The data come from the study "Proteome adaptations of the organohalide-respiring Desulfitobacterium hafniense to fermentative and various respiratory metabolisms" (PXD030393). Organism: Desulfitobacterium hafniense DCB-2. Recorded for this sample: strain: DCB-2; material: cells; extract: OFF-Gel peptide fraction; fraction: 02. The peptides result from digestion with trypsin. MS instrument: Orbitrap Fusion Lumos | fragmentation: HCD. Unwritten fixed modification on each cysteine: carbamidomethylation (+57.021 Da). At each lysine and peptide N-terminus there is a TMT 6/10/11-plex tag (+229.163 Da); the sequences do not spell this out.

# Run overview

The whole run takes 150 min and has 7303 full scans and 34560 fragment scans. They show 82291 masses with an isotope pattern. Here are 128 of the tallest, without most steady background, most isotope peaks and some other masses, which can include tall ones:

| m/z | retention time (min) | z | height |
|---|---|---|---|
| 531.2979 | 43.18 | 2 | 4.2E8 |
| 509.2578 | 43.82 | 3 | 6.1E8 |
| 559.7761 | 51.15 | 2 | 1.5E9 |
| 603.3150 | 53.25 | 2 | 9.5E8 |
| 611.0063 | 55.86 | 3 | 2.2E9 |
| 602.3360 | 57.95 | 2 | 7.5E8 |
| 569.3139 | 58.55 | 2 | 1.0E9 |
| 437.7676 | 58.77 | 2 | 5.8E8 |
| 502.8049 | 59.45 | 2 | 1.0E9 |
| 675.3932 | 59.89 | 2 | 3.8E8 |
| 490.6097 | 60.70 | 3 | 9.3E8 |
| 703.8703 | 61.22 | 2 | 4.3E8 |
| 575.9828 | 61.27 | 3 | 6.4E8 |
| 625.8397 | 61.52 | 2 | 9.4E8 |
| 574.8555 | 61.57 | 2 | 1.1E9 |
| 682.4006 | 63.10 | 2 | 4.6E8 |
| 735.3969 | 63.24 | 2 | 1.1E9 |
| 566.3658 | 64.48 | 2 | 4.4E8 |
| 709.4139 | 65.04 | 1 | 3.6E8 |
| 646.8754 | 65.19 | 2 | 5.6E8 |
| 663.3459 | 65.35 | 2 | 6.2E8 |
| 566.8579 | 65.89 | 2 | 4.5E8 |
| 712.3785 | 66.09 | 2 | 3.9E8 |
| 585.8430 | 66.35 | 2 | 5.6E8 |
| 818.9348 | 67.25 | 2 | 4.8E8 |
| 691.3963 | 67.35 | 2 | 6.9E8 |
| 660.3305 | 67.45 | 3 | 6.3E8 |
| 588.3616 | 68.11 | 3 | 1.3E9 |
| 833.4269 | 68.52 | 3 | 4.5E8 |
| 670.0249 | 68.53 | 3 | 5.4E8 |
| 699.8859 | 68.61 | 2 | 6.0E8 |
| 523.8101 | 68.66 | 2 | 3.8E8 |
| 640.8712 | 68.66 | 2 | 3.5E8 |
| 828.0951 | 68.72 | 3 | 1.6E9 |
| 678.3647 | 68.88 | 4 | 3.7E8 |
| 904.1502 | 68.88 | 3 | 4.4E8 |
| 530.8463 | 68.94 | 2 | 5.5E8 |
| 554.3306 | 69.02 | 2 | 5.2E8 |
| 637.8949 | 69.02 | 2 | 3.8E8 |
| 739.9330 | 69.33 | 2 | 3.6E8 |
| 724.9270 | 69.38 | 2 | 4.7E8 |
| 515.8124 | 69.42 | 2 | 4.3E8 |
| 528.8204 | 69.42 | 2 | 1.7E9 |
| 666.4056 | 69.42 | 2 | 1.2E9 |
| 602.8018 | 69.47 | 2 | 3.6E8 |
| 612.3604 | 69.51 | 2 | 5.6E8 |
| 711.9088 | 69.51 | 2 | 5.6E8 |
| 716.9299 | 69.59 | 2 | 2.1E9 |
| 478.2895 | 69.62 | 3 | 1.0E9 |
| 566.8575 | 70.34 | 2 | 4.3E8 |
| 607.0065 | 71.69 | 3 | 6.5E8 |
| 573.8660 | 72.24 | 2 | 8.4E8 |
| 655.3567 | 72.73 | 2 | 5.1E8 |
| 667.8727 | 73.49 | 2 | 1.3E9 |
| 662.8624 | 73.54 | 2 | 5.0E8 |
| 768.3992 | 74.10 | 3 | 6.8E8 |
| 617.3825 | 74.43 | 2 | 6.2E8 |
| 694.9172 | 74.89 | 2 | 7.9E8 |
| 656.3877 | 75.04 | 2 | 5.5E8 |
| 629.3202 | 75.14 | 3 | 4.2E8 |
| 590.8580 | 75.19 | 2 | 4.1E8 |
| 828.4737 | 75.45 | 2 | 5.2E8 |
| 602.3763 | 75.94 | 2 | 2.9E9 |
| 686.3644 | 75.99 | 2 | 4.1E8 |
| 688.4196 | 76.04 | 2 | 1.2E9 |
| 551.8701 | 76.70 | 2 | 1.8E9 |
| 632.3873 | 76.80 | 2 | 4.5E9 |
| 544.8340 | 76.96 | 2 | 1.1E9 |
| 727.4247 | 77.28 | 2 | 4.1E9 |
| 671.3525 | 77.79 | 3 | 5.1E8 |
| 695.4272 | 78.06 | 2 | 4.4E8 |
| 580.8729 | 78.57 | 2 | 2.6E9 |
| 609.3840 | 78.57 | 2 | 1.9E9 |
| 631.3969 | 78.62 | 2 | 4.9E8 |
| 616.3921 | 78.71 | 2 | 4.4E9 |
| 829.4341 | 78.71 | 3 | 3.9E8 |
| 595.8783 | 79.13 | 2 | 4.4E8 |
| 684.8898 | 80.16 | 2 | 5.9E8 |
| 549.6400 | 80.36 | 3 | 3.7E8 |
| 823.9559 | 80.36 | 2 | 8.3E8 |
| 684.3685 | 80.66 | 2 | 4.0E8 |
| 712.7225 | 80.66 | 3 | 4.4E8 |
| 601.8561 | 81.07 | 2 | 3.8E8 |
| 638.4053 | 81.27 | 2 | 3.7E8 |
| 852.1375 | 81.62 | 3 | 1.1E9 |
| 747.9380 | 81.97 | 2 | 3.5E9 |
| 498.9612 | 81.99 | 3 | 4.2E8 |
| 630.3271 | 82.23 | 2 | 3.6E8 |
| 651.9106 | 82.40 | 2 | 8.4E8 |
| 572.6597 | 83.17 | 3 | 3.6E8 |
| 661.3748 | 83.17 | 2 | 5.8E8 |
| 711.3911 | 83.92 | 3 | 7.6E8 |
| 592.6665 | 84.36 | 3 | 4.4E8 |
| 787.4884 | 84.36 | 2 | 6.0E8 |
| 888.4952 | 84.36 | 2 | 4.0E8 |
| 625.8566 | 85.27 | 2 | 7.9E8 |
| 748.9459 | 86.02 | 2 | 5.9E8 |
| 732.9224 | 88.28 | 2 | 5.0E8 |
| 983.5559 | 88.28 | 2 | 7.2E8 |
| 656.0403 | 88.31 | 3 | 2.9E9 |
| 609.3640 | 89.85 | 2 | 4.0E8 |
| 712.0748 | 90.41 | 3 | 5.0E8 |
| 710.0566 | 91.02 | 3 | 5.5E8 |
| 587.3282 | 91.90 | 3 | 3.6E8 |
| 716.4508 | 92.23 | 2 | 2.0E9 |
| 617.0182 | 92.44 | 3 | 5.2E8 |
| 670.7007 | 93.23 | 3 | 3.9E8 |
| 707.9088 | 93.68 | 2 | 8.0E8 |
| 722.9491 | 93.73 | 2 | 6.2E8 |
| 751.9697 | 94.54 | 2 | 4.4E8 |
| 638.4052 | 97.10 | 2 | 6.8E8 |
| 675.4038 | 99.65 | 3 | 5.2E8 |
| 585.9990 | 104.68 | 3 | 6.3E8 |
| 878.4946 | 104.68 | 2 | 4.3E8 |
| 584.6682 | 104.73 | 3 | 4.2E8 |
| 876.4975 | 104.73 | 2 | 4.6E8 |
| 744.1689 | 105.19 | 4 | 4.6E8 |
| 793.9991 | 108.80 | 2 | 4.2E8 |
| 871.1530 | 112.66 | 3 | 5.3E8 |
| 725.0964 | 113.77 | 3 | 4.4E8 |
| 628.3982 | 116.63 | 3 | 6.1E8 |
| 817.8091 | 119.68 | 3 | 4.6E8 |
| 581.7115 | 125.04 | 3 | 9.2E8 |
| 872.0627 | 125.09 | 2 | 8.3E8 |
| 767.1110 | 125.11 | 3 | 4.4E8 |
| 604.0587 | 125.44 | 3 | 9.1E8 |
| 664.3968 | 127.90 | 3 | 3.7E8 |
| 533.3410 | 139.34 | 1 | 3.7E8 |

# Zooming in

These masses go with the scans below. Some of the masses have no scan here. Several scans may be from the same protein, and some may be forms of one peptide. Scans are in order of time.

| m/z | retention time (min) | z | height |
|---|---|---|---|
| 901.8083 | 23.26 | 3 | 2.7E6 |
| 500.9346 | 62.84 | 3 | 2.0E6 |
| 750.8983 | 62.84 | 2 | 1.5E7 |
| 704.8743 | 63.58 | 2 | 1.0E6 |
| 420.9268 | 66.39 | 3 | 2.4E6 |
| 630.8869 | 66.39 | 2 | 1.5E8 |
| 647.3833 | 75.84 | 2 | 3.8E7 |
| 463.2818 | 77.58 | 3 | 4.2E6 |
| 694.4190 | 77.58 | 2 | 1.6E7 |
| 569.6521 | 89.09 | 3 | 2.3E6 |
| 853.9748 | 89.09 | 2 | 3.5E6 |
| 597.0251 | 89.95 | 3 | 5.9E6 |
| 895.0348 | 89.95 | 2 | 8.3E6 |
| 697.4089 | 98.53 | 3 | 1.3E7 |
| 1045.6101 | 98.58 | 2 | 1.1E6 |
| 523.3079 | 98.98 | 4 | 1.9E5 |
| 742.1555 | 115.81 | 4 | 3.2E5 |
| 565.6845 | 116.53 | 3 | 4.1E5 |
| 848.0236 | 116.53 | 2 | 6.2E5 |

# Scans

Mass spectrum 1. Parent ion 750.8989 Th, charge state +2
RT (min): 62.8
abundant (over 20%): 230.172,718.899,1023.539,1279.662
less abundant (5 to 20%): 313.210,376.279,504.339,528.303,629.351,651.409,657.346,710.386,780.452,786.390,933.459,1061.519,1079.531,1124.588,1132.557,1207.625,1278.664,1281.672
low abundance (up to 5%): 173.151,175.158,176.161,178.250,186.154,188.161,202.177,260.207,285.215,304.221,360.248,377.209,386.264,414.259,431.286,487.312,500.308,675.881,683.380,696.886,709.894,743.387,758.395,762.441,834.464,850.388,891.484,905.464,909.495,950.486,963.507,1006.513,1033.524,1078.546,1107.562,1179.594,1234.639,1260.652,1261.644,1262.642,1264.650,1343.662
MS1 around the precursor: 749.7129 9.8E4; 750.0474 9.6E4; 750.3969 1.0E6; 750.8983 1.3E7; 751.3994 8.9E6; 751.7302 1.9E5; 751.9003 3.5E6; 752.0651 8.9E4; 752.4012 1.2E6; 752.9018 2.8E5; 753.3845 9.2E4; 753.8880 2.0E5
Ion assignments: 376.279 y1; 504.339 y2; 651.409 y3; 780.452 y4; 909.495 y5; 1023.539 y6; 1124.588 y7; 377.209 b1; 850.388 b5; 487.312 y2-NH3; 762.441 y4-H2O; 891.484 y5-H2O; 1006.513 y6-NH3; 1107.562 y7-NH3; 414.259 b2-CH4SO; 528.303 b3-CH4SO; 657.346 b4-CH4SO; 786.390 b5-CH4SO; 933.459 b6-CH4SO; 1061.519 b7-CH4SO; 718.899 p-CH4SO++; 230.172 intact tag
Possible identities:
1) M[+15.9949]TNEEFQK (very strong)
Protein: Uncharacterized protein (Dhaf_4157, B8FTS3)

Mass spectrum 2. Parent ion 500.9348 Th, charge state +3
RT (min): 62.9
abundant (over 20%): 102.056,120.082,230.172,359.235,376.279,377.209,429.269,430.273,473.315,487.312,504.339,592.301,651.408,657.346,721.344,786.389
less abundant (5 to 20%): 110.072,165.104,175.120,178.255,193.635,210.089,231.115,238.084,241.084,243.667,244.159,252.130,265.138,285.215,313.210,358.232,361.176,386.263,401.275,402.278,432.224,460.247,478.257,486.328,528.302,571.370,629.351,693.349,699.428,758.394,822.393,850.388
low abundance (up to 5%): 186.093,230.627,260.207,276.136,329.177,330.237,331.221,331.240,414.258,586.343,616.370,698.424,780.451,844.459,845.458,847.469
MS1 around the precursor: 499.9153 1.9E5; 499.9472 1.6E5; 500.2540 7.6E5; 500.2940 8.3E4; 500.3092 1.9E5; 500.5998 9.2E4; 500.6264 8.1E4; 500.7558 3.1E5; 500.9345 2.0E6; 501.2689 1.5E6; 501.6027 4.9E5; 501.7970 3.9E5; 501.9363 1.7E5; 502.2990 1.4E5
Same neutral mass as scan 1, at another charge and at about the same time. The peaks in common include that scan's b1, b5, y1, y2, y3 and y4.
Ion assignments: 376.279 y1; 504.339 y2; 651.408 y3; 780.451 y4; 377.209 b1; 478.257 b2; 592.301 b3; 721.344 b4; 850.388 b5; 486.328 y2-H2O; 487.312 y2-NH3; 244.159 y2-NH3++; 414.258 b2-CH4SO; 460.247 b2-H2O; 528.302 b3-CH4SO; 657.346 b4-CH4SO; 786.389 b5-CH4SO; 693.349 a4; 822.393 a5; 276.136 internal-FQ; 102.056 imm E; 120.082 imm F; 230.172 intact tag
Possible identities:
1) M[+15.9949]TNEEFQK (very strong)
Protein: Uncharacterized protein (Dhaf_4157, B8FTS3)

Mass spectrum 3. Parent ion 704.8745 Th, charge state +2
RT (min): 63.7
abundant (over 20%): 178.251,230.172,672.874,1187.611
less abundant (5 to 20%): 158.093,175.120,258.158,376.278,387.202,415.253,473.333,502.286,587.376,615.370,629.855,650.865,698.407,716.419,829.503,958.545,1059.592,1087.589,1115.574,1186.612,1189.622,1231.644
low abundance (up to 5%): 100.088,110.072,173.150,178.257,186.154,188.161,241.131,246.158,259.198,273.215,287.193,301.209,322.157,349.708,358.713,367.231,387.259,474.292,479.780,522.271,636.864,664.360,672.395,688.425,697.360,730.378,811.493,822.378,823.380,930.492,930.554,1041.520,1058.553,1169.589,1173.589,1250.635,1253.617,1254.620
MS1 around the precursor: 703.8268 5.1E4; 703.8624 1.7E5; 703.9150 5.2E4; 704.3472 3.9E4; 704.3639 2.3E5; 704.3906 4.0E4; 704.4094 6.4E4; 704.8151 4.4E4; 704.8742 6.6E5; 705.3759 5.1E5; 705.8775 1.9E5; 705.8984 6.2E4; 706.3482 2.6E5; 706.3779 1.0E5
Ion assignments: 175.120 y1; 322.157 y2; 287.193 b1; 415.253 b2; 502.286 b3; 615.370 b4; 716.419 b5; 829.503 b6; 958.545 b7; 1087.589 b8; 158.093 y1-NH3; 258.158 y2-CH4SO; 387.202 y3-CH4SO; 730.378 y6-CH4SO; 930.492 y8-CH4SO; 1058.553 y9-CH4SO; 698.407 b5-H2O; 811.493 b6-H2O; 259.198 a1; 387.259 a2; 474.292 a3; 587.376 a4; 688.425 a5; 930.554 a7; 1059.592 a8; 672.874 p-CH4SO++; 230.172 intact tag
Possible identities:
1) GQSITLEEM[+15.9949]R (very strong)
Protein: DUF4179 domain-containing protein (Dhaf_2272, B8FSU2)

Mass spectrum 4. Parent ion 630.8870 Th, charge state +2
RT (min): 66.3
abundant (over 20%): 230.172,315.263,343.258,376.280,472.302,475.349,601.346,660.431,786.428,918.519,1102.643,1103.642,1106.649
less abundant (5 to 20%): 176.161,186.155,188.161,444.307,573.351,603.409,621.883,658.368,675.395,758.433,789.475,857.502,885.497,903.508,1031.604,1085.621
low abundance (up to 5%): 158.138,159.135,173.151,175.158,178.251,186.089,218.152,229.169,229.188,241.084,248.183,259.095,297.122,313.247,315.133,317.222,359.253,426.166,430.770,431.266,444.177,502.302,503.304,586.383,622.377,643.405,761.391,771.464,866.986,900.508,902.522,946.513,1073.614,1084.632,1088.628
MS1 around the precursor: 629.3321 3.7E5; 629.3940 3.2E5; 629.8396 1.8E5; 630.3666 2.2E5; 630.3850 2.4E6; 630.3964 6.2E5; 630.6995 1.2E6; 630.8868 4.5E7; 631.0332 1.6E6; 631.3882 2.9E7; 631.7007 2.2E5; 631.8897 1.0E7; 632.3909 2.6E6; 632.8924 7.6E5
Ion assignments: 376.280 y1; 475.349 y2; 603.409 y3; 660.431 y4; 789.475 y5; 918.519 y6; 343.258 b1; 472.302 b2; 601.346 b3; 658.368 b4; 786.428 b5; 885.497 b6; 359.253 y1-NH3; 586.383 y3-NH3; 643.405 y4-NH3; 771.464 y5-H2O; 900.508 y6-H2O; 315.263 a1; 444.307 a2; 573.351 a3; 758.433 a5; 857.502 a6; 621.883 p-H2O++; 622.377 p-NH3++; 186.089 internal-GQ; 241.084 internal-EE-H2O; 259.095 internal-EE; 297.122 internal-EGQ-H2O; 315.133 internal-EGQ; 444.177 internal-EEGQ; 230.172 intact tag
Possible identities:
1) LEEGQVK (very strong)
Protein: Uncharacterized protein (Dhaf_4157, B8FTS3)

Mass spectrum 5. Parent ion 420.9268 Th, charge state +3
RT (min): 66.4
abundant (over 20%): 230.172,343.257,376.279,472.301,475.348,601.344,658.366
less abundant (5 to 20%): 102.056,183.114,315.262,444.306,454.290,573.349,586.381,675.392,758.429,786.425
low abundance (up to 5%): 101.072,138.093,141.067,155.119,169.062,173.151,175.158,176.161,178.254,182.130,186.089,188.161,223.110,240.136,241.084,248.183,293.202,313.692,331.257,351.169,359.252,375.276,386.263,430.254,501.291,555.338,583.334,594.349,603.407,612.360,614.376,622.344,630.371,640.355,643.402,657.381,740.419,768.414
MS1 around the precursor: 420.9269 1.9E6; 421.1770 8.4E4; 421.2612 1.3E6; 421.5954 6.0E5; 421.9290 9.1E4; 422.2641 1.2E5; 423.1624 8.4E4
The same neutral mass as scan 4, at another charge and at about the same time. Recurring here: scan 4's b1, b2, b3, b4, b5, y1, y2 and y3.
Ion assignments: 376.279 y1; 475.348 y2; 603.407 y3; 343.257 b1; 472.301 b2; 601.344 b3; 658.366 b4; 786.425 b5; 359.252 y1-NH3; 586.381 y3-NH3; 643.402 y4-NH3; 454.290 b2-H2O; 583.334 b3-H2O; 640.355 b4-H2O; 768.414 b5-H2O; 315.262 a1; 444.306 a2; 573.349 a3; 630.371 a4; 758.429 a5; 186.089 internal-GQ; 101.072 imm Q; 102.056 imm E; 230.172 intact tag
Possible identities:
1) LEEGQVK (very strong)
Protein: Uncharacterized protein (Dhaf_4157, B8FTS3)

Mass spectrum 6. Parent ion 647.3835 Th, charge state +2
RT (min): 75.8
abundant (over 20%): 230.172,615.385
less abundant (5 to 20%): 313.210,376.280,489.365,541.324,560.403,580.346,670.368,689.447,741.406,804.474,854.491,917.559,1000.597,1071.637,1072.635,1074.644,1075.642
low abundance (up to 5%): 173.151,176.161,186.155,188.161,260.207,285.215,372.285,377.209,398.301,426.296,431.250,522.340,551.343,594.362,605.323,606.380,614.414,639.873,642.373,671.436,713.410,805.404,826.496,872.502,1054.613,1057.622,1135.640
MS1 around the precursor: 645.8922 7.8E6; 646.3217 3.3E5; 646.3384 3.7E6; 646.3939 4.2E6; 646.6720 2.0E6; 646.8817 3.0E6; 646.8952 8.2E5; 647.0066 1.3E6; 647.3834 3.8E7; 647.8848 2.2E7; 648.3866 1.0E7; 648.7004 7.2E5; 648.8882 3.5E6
Ion assignments: 376.280 y1; 489.365 y2; 560.403 y3; 689.447 y4; 804.474 y5; 917.559 y6; 377.209 b1; 605.323 b3; 805.404 b5; 671.436 y4-H2O; 426.296 b2-CH4SO; 541.324 b3-CH4SO; 670.368 b4-CH4SO; 741.406 b5-CH4SO; 854.491 b6-CH4SO; 615.385 p-CH4SO++; 230.172 intact tag
Possible identities:
1) M[+15.9949]LDEALK (very strong)
Protein: Ribosomal protein L7AE family protein (Dhaf_0416, B8G1W0)

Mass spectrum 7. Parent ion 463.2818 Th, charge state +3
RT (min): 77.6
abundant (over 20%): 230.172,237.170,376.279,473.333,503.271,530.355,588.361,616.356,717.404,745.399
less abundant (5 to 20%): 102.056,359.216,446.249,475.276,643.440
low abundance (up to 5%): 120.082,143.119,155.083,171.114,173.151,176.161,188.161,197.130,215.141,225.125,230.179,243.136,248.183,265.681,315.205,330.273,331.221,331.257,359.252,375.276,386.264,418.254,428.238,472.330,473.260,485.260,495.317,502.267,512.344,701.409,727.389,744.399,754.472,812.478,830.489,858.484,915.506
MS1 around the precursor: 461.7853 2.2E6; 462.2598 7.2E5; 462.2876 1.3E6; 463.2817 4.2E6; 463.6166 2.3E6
Ion assignments: 376.279 y1; 473.333 y2; 237.170 y2++; 530.355 y3; 265.681 y3++; 643.440 y4; 359.216 b1; 446.249 b2; 503.271 b3; 616.356 b4; 745.399 b5; 858.484 b6; 915.506 b7; 359.252 y1-NH3; 512.344 y3-H2O; 754.472 y5-H2O; 428.238 b2-H2O; 485.260 b3-H2O; 727.389 b5-H2O; 331.221 a1; 418.254 a2; 475.276 a3; 588.361 a4; 717.404 a5; 830.489 a6; 143.119 internal-GL-CO; 155.083 internal-GP; 171.114 internal-GL; 215.141 internal-LE-CO; 225.125 internal-LE-H2O; 243.136 internal-LE; 102.056 imm E; 230.172 intact tag
Possible identities:
1) ESGLELGPK (very strong)
Protein: FAD-dependent pyridine nucleotide-disulphide oxidoreductase (Dhaf_1505, B8FP32)

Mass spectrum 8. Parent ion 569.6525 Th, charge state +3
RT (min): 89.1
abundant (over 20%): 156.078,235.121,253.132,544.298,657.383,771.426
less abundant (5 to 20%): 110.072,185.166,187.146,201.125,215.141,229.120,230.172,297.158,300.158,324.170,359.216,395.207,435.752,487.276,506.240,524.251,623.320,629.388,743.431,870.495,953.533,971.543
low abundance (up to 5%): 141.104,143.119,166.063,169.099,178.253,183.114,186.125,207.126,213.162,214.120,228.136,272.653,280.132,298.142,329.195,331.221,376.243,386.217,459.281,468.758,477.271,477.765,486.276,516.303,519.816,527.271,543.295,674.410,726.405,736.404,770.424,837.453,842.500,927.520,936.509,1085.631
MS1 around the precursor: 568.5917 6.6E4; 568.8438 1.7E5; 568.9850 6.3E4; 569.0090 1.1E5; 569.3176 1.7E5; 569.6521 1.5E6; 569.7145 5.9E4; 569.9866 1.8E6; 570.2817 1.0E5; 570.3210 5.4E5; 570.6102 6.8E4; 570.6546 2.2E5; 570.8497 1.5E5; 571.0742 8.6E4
Ion assignments: 156.078 y1; 253.132 y2; 324.170 y3; 395.207 y4; 524.251 y5; 623.320 y6; 736.404 y7; 837.453 y8; 359.216 b1; 487.276 b2; 544.298 b3; 657.383 b4; 771.426 b5; 870.495 b6; 971.543 b7; 235.121 y2-H2O; 506.240 y5-H2O; 527.271 b3-NH3; 953.533 b7-H2O; 331.221 a1; 459.281 a2; 516.303 a3; 629.388 a4; 743.431 a5; 842.500 a6; 141.104 internal-AP-CO; 169.099 internal-AP; 183.114 internal-VT-H2O; 185.166 internal-LV-CO; 186.125 internal-NV-CO; 187.146 internal-TL-CO; 201.125 internal-VT; 213.162 internal-LV; 214.120 internal-NV; 215.141 internal-TL; 228.136 internal-LN; 229.120 internal-VE; 300.158 internal-VEA; 110.072 imm H; 230.172 intact tag
Possible identities:
1) EQGLNVTLVEAAPH (very strong)
Protein: FAD-dependent pyridine nucleotide-disulphide oxidoreductase (Dhaf_1505, B8FP32)

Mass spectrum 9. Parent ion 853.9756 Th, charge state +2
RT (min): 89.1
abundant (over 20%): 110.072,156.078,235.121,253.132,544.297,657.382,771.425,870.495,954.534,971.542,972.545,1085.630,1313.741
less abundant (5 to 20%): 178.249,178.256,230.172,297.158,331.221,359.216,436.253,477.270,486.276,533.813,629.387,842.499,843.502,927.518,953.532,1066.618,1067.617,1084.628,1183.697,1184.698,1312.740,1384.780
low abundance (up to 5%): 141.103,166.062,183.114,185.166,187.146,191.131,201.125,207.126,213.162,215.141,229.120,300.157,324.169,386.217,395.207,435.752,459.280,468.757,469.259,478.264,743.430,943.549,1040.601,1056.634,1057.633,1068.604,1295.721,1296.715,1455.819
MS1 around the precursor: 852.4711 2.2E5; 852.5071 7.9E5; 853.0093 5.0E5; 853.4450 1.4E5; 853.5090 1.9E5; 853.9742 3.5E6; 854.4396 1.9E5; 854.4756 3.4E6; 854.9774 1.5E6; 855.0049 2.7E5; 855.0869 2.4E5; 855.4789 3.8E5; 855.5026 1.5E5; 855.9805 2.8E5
Same neutral mass as scan 8, in a different charge state and at about the same time. The peaks in common include scan 8's b4, b5, b6, b7, y1, y2, y3 and y4.
Ion assignments: 156.078 y1; 253.132 y2; 324.169 y3; 395.207 y4; 359.216 b1; 544.297 b3; 657.382 b4; 771.425 b5; 870.495 b6; 971.542 b7; 1084.628 b8; 1183.697 b9; 1312.740 b10; 235.121 y2-H2O; 953.532 b7-H2O; 1066.618 b8-H2O; 1295.721 b10-NH3; 331.221 a1; 459.280 a2; 629.387 a4; 743.430 a5; 842.499 a6; 943.549 a7; 1056.634 a8; 183.114 internal-VT-H2O; 185.166 internal-LV-CO; 187.146 internal-TL-CO; 201.125 internal-VT; 213.162 internal-LV; 215.141 internal-TL; 229.120 internal-VE; 300.157 internal-VEA; 110.072 imm H; 230.172 intact tag; 843.502 a6 13C; 972.545 b7 13C; 1296.715 b10-NH3 13C
Possible identities:
1) EQGLNVTLVEAAPH (very strong)
Protein: FAD-dependent pyridine nucleotide-disulphide oxidoreductase (Dhaf_1505, B8FP32)

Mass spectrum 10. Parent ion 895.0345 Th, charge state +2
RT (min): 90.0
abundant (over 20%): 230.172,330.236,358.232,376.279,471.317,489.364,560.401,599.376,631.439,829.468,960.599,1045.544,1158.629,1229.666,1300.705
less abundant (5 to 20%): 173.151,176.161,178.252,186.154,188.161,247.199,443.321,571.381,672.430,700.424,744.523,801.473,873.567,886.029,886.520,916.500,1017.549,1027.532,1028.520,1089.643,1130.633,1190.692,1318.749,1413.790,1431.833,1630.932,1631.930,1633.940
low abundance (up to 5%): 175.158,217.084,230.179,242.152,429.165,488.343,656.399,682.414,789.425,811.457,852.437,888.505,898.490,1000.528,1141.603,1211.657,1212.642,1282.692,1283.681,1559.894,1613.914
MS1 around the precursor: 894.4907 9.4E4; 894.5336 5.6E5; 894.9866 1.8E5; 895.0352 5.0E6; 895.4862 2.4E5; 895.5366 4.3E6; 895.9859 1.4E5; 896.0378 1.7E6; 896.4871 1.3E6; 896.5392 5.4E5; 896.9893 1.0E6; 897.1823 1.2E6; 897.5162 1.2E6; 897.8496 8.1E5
Ion assignments: 376.279 y1; 489.364 y2; 560.401 y3; 631.439 y4; 744.523 y5; 873.567 y6; 960.599 y7; 1089.643 y8; 1190.692 y9; 1318.749 y10; 1431.833 y11; 358.232 b1; 471.317 b2; 599.376 b3; 700.424 b4; 829.468 b5; 916.500 b6; 1045.544 b7; 1158.629 b8; 1229.666 b9; 1300.705 b10; 1413.790 b11; 682.414 b4-H2O; 811.457 b5-H2O; 898.490 b6-H2O; 1027.532 b7-H2O; 1028.520 b7-NH3; 1141.603 b8-NH3; 1211.657 b9-H2O; 1212.642 b9-NH3; 1282.692 b10-H2O; 1283.681 b10-NH3; 330.236 a1; 443.321 a2; 571.381 a3; 672.430 a4; 801.473 a5; 888.505 a6; 1017.549 a7; 1130.633 a8; 886.029 p-H2O++; 886.520 p-NH3++; 217.084 internal-ES; 242.152 internal-LQ; 230.172 intact tag
Possible identities:
1) QLQTESELAALK (very strong)
Protein: Uncharacterized protein (Dhaf_4157, B8FTS3)

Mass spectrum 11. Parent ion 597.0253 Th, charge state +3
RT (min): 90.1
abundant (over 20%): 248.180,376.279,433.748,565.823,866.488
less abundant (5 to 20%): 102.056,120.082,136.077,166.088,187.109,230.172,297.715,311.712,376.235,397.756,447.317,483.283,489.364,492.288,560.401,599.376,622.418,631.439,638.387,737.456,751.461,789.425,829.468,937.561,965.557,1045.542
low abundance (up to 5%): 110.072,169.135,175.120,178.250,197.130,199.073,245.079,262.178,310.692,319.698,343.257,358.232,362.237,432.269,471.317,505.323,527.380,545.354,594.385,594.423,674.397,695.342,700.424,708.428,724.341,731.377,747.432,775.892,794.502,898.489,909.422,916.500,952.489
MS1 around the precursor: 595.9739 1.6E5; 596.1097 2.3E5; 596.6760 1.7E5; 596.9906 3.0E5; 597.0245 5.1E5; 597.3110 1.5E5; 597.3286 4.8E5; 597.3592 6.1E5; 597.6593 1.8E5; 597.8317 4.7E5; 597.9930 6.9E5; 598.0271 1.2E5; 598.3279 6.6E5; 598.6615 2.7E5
Same neutral mass as scan 10, in a different charge state and at about the same time. Shared peaks include that scan's b4, b5, b6, b7, y1, y2, y3 and y4.
Ion assignments: 376.279 y1; 489.364 y2; 560.401 y3; 631.439 y4; 358.232 b1; 471.317 b2; 599.376 b3; 700.424 b4; 829.468 b5; 916.500 b6; 1045.542 b7; 898.489 b6-H2O; 102.056 imm E; 230.172 intact tag
Possible identities:
1) QLQTESELAALK (very strong)
Protein: Uncharacterized protein (Dhaf_4157, B8FTS3)

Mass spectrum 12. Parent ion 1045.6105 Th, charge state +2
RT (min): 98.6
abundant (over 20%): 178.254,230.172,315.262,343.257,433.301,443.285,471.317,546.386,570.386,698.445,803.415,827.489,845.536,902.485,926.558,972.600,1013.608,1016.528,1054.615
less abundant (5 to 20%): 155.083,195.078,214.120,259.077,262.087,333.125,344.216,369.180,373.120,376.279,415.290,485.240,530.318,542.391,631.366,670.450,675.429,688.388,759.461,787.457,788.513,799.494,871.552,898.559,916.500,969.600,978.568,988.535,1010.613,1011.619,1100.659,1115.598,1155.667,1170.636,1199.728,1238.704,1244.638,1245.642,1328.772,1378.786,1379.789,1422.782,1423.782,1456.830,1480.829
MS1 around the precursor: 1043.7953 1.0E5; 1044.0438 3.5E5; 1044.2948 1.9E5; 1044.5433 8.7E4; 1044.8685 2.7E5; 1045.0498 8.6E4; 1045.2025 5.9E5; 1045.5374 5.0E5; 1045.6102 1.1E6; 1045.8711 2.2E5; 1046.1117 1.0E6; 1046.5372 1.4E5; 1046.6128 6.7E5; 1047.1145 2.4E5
Ion assignments: 376.279 y1; 433.301 y2; 546.386 y3; 675.429 y4; 788.513 y5; 343.257 b1; 471.317 b2; 570.386 b3; 698.445 b4; 827.489 b5; 926.558 b6; 1054.615 b7; 1155.667 b8; 415.290 y2-H2O; 871.552 y6-CH4SO; 972.600 y7-CH4SO; 1100.659 y8-CH4SO; 1199.728 y9-CH4SO; 1328.772 y10-CH4SO; 1456.830 y11-CH4SO; 1238.704 b9-CH4SO; 1480.829 b11-CH4SO; 315.262 a1; 542.391 a3; 670.450 a4; 799.494 a5; 898.559 a6; 1013.608 p-CH4SO++; 485.240 internal-QVQE; 230.172 intact tag
Possible identities:
1) IQVQEVQTM[+15.9949]LELGK (very strong)
Protein: Ribosomal protein L7AE family protein (Dhaf_0416, B8G1W0)

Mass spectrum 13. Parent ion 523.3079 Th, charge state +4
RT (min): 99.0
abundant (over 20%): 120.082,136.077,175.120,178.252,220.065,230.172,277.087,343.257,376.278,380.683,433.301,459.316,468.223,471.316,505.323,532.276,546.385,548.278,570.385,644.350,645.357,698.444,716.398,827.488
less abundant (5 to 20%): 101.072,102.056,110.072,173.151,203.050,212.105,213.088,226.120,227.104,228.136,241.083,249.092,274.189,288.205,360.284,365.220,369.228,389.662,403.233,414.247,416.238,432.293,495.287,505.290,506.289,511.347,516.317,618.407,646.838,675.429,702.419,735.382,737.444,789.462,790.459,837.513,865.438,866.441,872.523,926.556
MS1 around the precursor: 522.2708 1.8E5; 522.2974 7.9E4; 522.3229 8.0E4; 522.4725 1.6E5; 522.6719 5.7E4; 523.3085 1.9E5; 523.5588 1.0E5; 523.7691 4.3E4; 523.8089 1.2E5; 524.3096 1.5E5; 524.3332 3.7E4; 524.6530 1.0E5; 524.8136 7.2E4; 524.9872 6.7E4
The same neutral mass as scan 12, in a different charge state and at about the same time. Shared peaks include scan 12's b3, b4, b5, b6, y1, y2, y3 and y4.
Ion assignments: 376.278 y1; 433.301 y2; 546.385 y3; 675.429 y4; 343.257 b1; 471.316 b2; 570.385 b3; 698.444 b4; 827.488 b5; 926.556 b6; 101.072 imm Q; 102.056 imm E; 230.172 intact tag
Possible identities:
1) IQVQEVQTM[+15.9949]LELGK (very strong)
Protein: Ribosomal protein L7AE family protein (Dhaf_0416, B8G1W0)

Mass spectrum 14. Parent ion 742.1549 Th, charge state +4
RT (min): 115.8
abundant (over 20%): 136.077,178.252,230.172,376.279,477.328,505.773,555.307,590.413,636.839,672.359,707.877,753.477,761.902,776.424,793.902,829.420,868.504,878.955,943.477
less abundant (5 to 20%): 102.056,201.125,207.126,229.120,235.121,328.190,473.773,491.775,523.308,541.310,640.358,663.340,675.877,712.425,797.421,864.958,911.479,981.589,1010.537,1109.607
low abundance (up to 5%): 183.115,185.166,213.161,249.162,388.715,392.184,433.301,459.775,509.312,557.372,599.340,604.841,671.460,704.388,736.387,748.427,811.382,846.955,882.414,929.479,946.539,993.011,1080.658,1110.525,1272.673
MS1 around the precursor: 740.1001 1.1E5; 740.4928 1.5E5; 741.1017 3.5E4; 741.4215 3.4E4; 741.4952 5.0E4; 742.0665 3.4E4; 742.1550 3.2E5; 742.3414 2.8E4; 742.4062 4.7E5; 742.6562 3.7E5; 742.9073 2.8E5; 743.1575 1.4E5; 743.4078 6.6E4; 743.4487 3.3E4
Ion assignments: 376.279 y1; 477.328 y2; 590.413 y3; 753.477 y4; 868.504 y5; 981.589 y6; 1080.658 y7; 663.340 b4; 776.424 b5; 1010.537 b7; 505.773 b7++; 1109.607 b8; 555.307 b8++; 1272.673 b9; 636.839 b9++; 672.359 b10++; 707.877 b11++; 736.387 b12++; 793.902 b13++; 829.420 b14++; 878.955 b15++; 943.477 b16++; 993.011 b17++; 599.340 b4-CH4SO; 712.425 b5-CH4SO; 946.539 b7-CH4SO; 748.427 a5; 185.166 internal-VL-CO; 201.125 internal-VE-CO; 207.126 internal-PH-CO; 213.161 internal-VL; 229.120 internal-VE; 235.121 internal-PH; 328.190 internal-VEV; 392.184 internal-LDY; 102.056 imm E; 136.077 imm Y; 230.172 intact tag
Possible identities:
1) M[+15.9949]ATNLPHVYAAGDAVEVLDYITK (very strong)
Protein: FAD-dependent pyridine nucleotide-disulphide oxidoreductase (Dhaf_1505, B8FP32)

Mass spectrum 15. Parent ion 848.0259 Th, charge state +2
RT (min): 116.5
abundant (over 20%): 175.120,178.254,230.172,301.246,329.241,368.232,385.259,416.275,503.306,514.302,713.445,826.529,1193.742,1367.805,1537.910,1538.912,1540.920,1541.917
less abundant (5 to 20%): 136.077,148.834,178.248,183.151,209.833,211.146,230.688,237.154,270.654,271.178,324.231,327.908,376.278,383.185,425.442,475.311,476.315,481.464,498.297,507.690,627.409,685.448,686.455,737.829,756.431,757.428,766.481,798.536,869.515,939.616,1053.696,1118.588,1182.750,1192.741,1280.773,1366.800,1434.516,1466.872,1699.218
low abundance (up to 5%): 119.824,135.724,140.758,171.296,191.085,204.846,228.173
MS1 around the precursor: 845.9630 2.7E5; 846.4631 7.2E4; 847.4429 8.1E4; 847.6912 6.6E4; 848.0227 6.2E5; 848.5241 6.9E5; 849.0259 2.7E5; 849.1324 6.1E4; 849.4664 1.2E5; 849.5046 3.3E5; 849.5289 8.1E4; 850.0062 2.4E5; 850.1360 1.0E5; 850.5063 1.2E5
Ion assignments: 175.120 y1; 385.259 y3; 514.302 y4; 756.431 y6; 869.515 y7; 1192.741 y10; 1366.800 y12; 329.241 b1; 416.275 b2; 503.306 b3; 713.445 b5; 826.529 b6; 939.616 b7; 271.178 y2-NH3; 368.232 y3-NH3; 301.246 a1; 475.311 a3; 685.448 a5; 798.536 a6; 324.231 internal-PLL; 230.172 intact tag
Possible identities:
1) VSSPLLILEEPIR (very strong)
Protein: DUF4179 domain-containing protein (Dhaf_2272, B8FSU2)

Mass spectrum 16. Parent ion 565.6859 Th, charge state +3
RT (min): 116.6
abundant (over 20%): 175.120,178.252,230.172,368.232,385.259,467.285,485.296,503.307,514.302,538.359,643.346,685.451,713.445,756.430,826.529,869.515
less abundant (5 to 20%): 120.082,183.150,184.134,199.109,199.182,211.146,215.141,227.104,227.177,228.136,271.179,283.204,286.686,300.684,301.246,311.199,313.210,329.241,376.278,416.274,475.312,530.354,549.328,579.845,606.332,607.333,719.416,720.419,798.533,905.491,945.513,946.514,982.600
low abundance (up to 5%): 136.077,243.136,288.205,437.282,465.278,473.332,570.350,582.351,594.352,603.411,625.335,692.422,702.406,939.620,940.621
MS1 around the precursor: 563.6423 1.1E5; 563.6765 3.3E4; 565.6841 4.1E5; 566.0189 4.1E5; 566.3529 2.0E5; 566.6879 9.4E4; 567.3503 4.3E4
Same neutral mass as scan 15, in a different charge state and at about the same time. Recurring here: that scan's b5, b6, b7, y1, y3, y4, y6 and y7.
Ion assignments: 175.120 y1; 288.205 y2; 385.259 y3; 514.302 y4; 643.346 y5; 756.430 y6; 869.515 y7; 982.600 y8; 329.241 b1; 416.274 b2; 503.307 b3; 713.445 b5; 826.529 b6; 939.620 b7; 271.179 y2-NH3; 368.232 y3-NH3; 625.335 y5-H2O; 485.296 b3-H2O; 582.351 b4-H2O; 301.246 a1; 475.312 a3; 685.451 a5; 798.533 a6; 183.150 internal-PL-CO; 199.109 internal-EP-CO; 199.182 internal-LL-CO; 211.146 internal-PL; 215.141 internal-LE-CO; 227.104 internal-EP; 227.177 internal-LL; 243.136 internal-LE; 230.172 intact tag; 940.621 b7 13C
Possible identities:
1) VSSPLLILEEPIR (very strong)
Protein: DUF4179 domain-containing protein (Dhaf_2272, B8FSU2)

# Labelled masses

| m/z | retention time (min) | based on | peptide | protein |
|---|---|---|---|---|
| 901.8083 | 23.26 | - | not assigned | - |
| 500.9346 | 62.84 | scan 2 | M[+15.9949]TNEEFQK | Uncharacterized protein (B8FTS3) |
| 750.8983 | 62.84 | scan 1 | M[+15.9949]TNEEFQK | Uncharacterized protein (B8FTS3) |
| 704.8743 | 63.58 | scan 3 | GQSITLEEM[+15.9949]R | DUF4179 domain-containing protein (B8FSU2) |
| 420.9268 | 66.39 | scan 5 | LEEGQVK | Uncharacterized protein (B8FTS3) |
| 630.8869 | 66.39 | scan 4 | LEEGQVK | Uncharacterized protein (B8FTS3) |
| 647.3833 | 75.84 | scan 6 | M[+15.9949]LDEALK | Ribosomal protein L7AE family protein (B8G1W0) |
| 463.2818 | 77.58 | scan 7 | ESGLELGPK | FAD-dependent pyridine nucleotide-disulphide oxidoreductase (B8FP32) |
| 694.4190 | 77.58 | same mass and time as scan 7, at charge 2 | ESGLELGPK | FAD-dependent pyridine nucleotide-disulphide oxidoreductase (B8FP32) |
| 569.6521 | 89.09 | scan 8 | EQGLNVTLVEAAPH | FAD-dependent pyridine nucleotide-disulphide oxidoreductase (B8FP32) |
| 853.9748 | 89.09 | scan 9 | EQGLNVTLVEAAPH | FAD-dependent pyridine nucleotide-disulphide oxidoreductase (B8FP32) |
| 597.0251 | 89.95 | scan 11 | QLQTESELAALK | Uncharacterized protein (B8FTS3) |
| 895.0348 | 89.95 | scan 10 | QLQTESELAALK | Uncharacterized protein (B8FTS3) |
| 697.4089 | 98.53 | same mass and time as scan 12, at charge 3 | IQVQEVQTM[+15.9949]LELGK | Ribosomal protein L7AE family protein (B8G1W0) |
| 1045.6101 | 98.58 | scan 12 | IQVQEVQTM[+15.9949]LELGK | Ribosomal protein L7AE family protein (B8G1W0) |
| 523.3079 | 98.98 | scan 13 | IQVQEVQTM[+15.9949]LELGK | Ribosomal protein L7AE family protein (B8G1W0) |
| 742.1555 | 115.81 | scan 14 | M[+15.9949]ATNLPHVYAAGDAVEVLDYITK | FAD-dependent pyridine nucleotide-disulphide oxidoreductase (B8FP32) |
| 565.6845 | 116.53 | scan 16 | VSSPLLILEEPIR | DUF4179 domain-containing protein (B8FSU2) |
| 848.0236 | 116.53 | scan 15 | VSSPLLILEEPIR | DUF4179 domain-containing protein (B8FSU2) |

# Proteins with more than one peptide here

- Scans 1, 2, 4, 5, 10 and 11: 3 peptides of Uncharacterized protein (Dhaf_4157, B8FTS3). These scans cover residues 1-8, 38-44 and 187-198 of its 201 residues.
- Scans 3, 15 and 16: 2 peptides of DUF4179 domain-containing protein (Dhaf_2272, B8FSU2). These scans cover residues 272-281 and 456-468 of its 474 residues.
- Scans 6, 12 and 13: 2 peptides of Ribosomal protein L7AE family protein (Dhaf_0416, B8G1W0). These scans cover residues 1-7 and 54-67 of its 83 residues.
- Scans 7, 8, 9 and 14: 3 peptides of FAD-dependent pyridine nucleotide-disulphide oxidoreductase (Dhaf_1505, B8FP32). These scans cover residues 172-185, 255-263 and 272-294 of its 581 residues.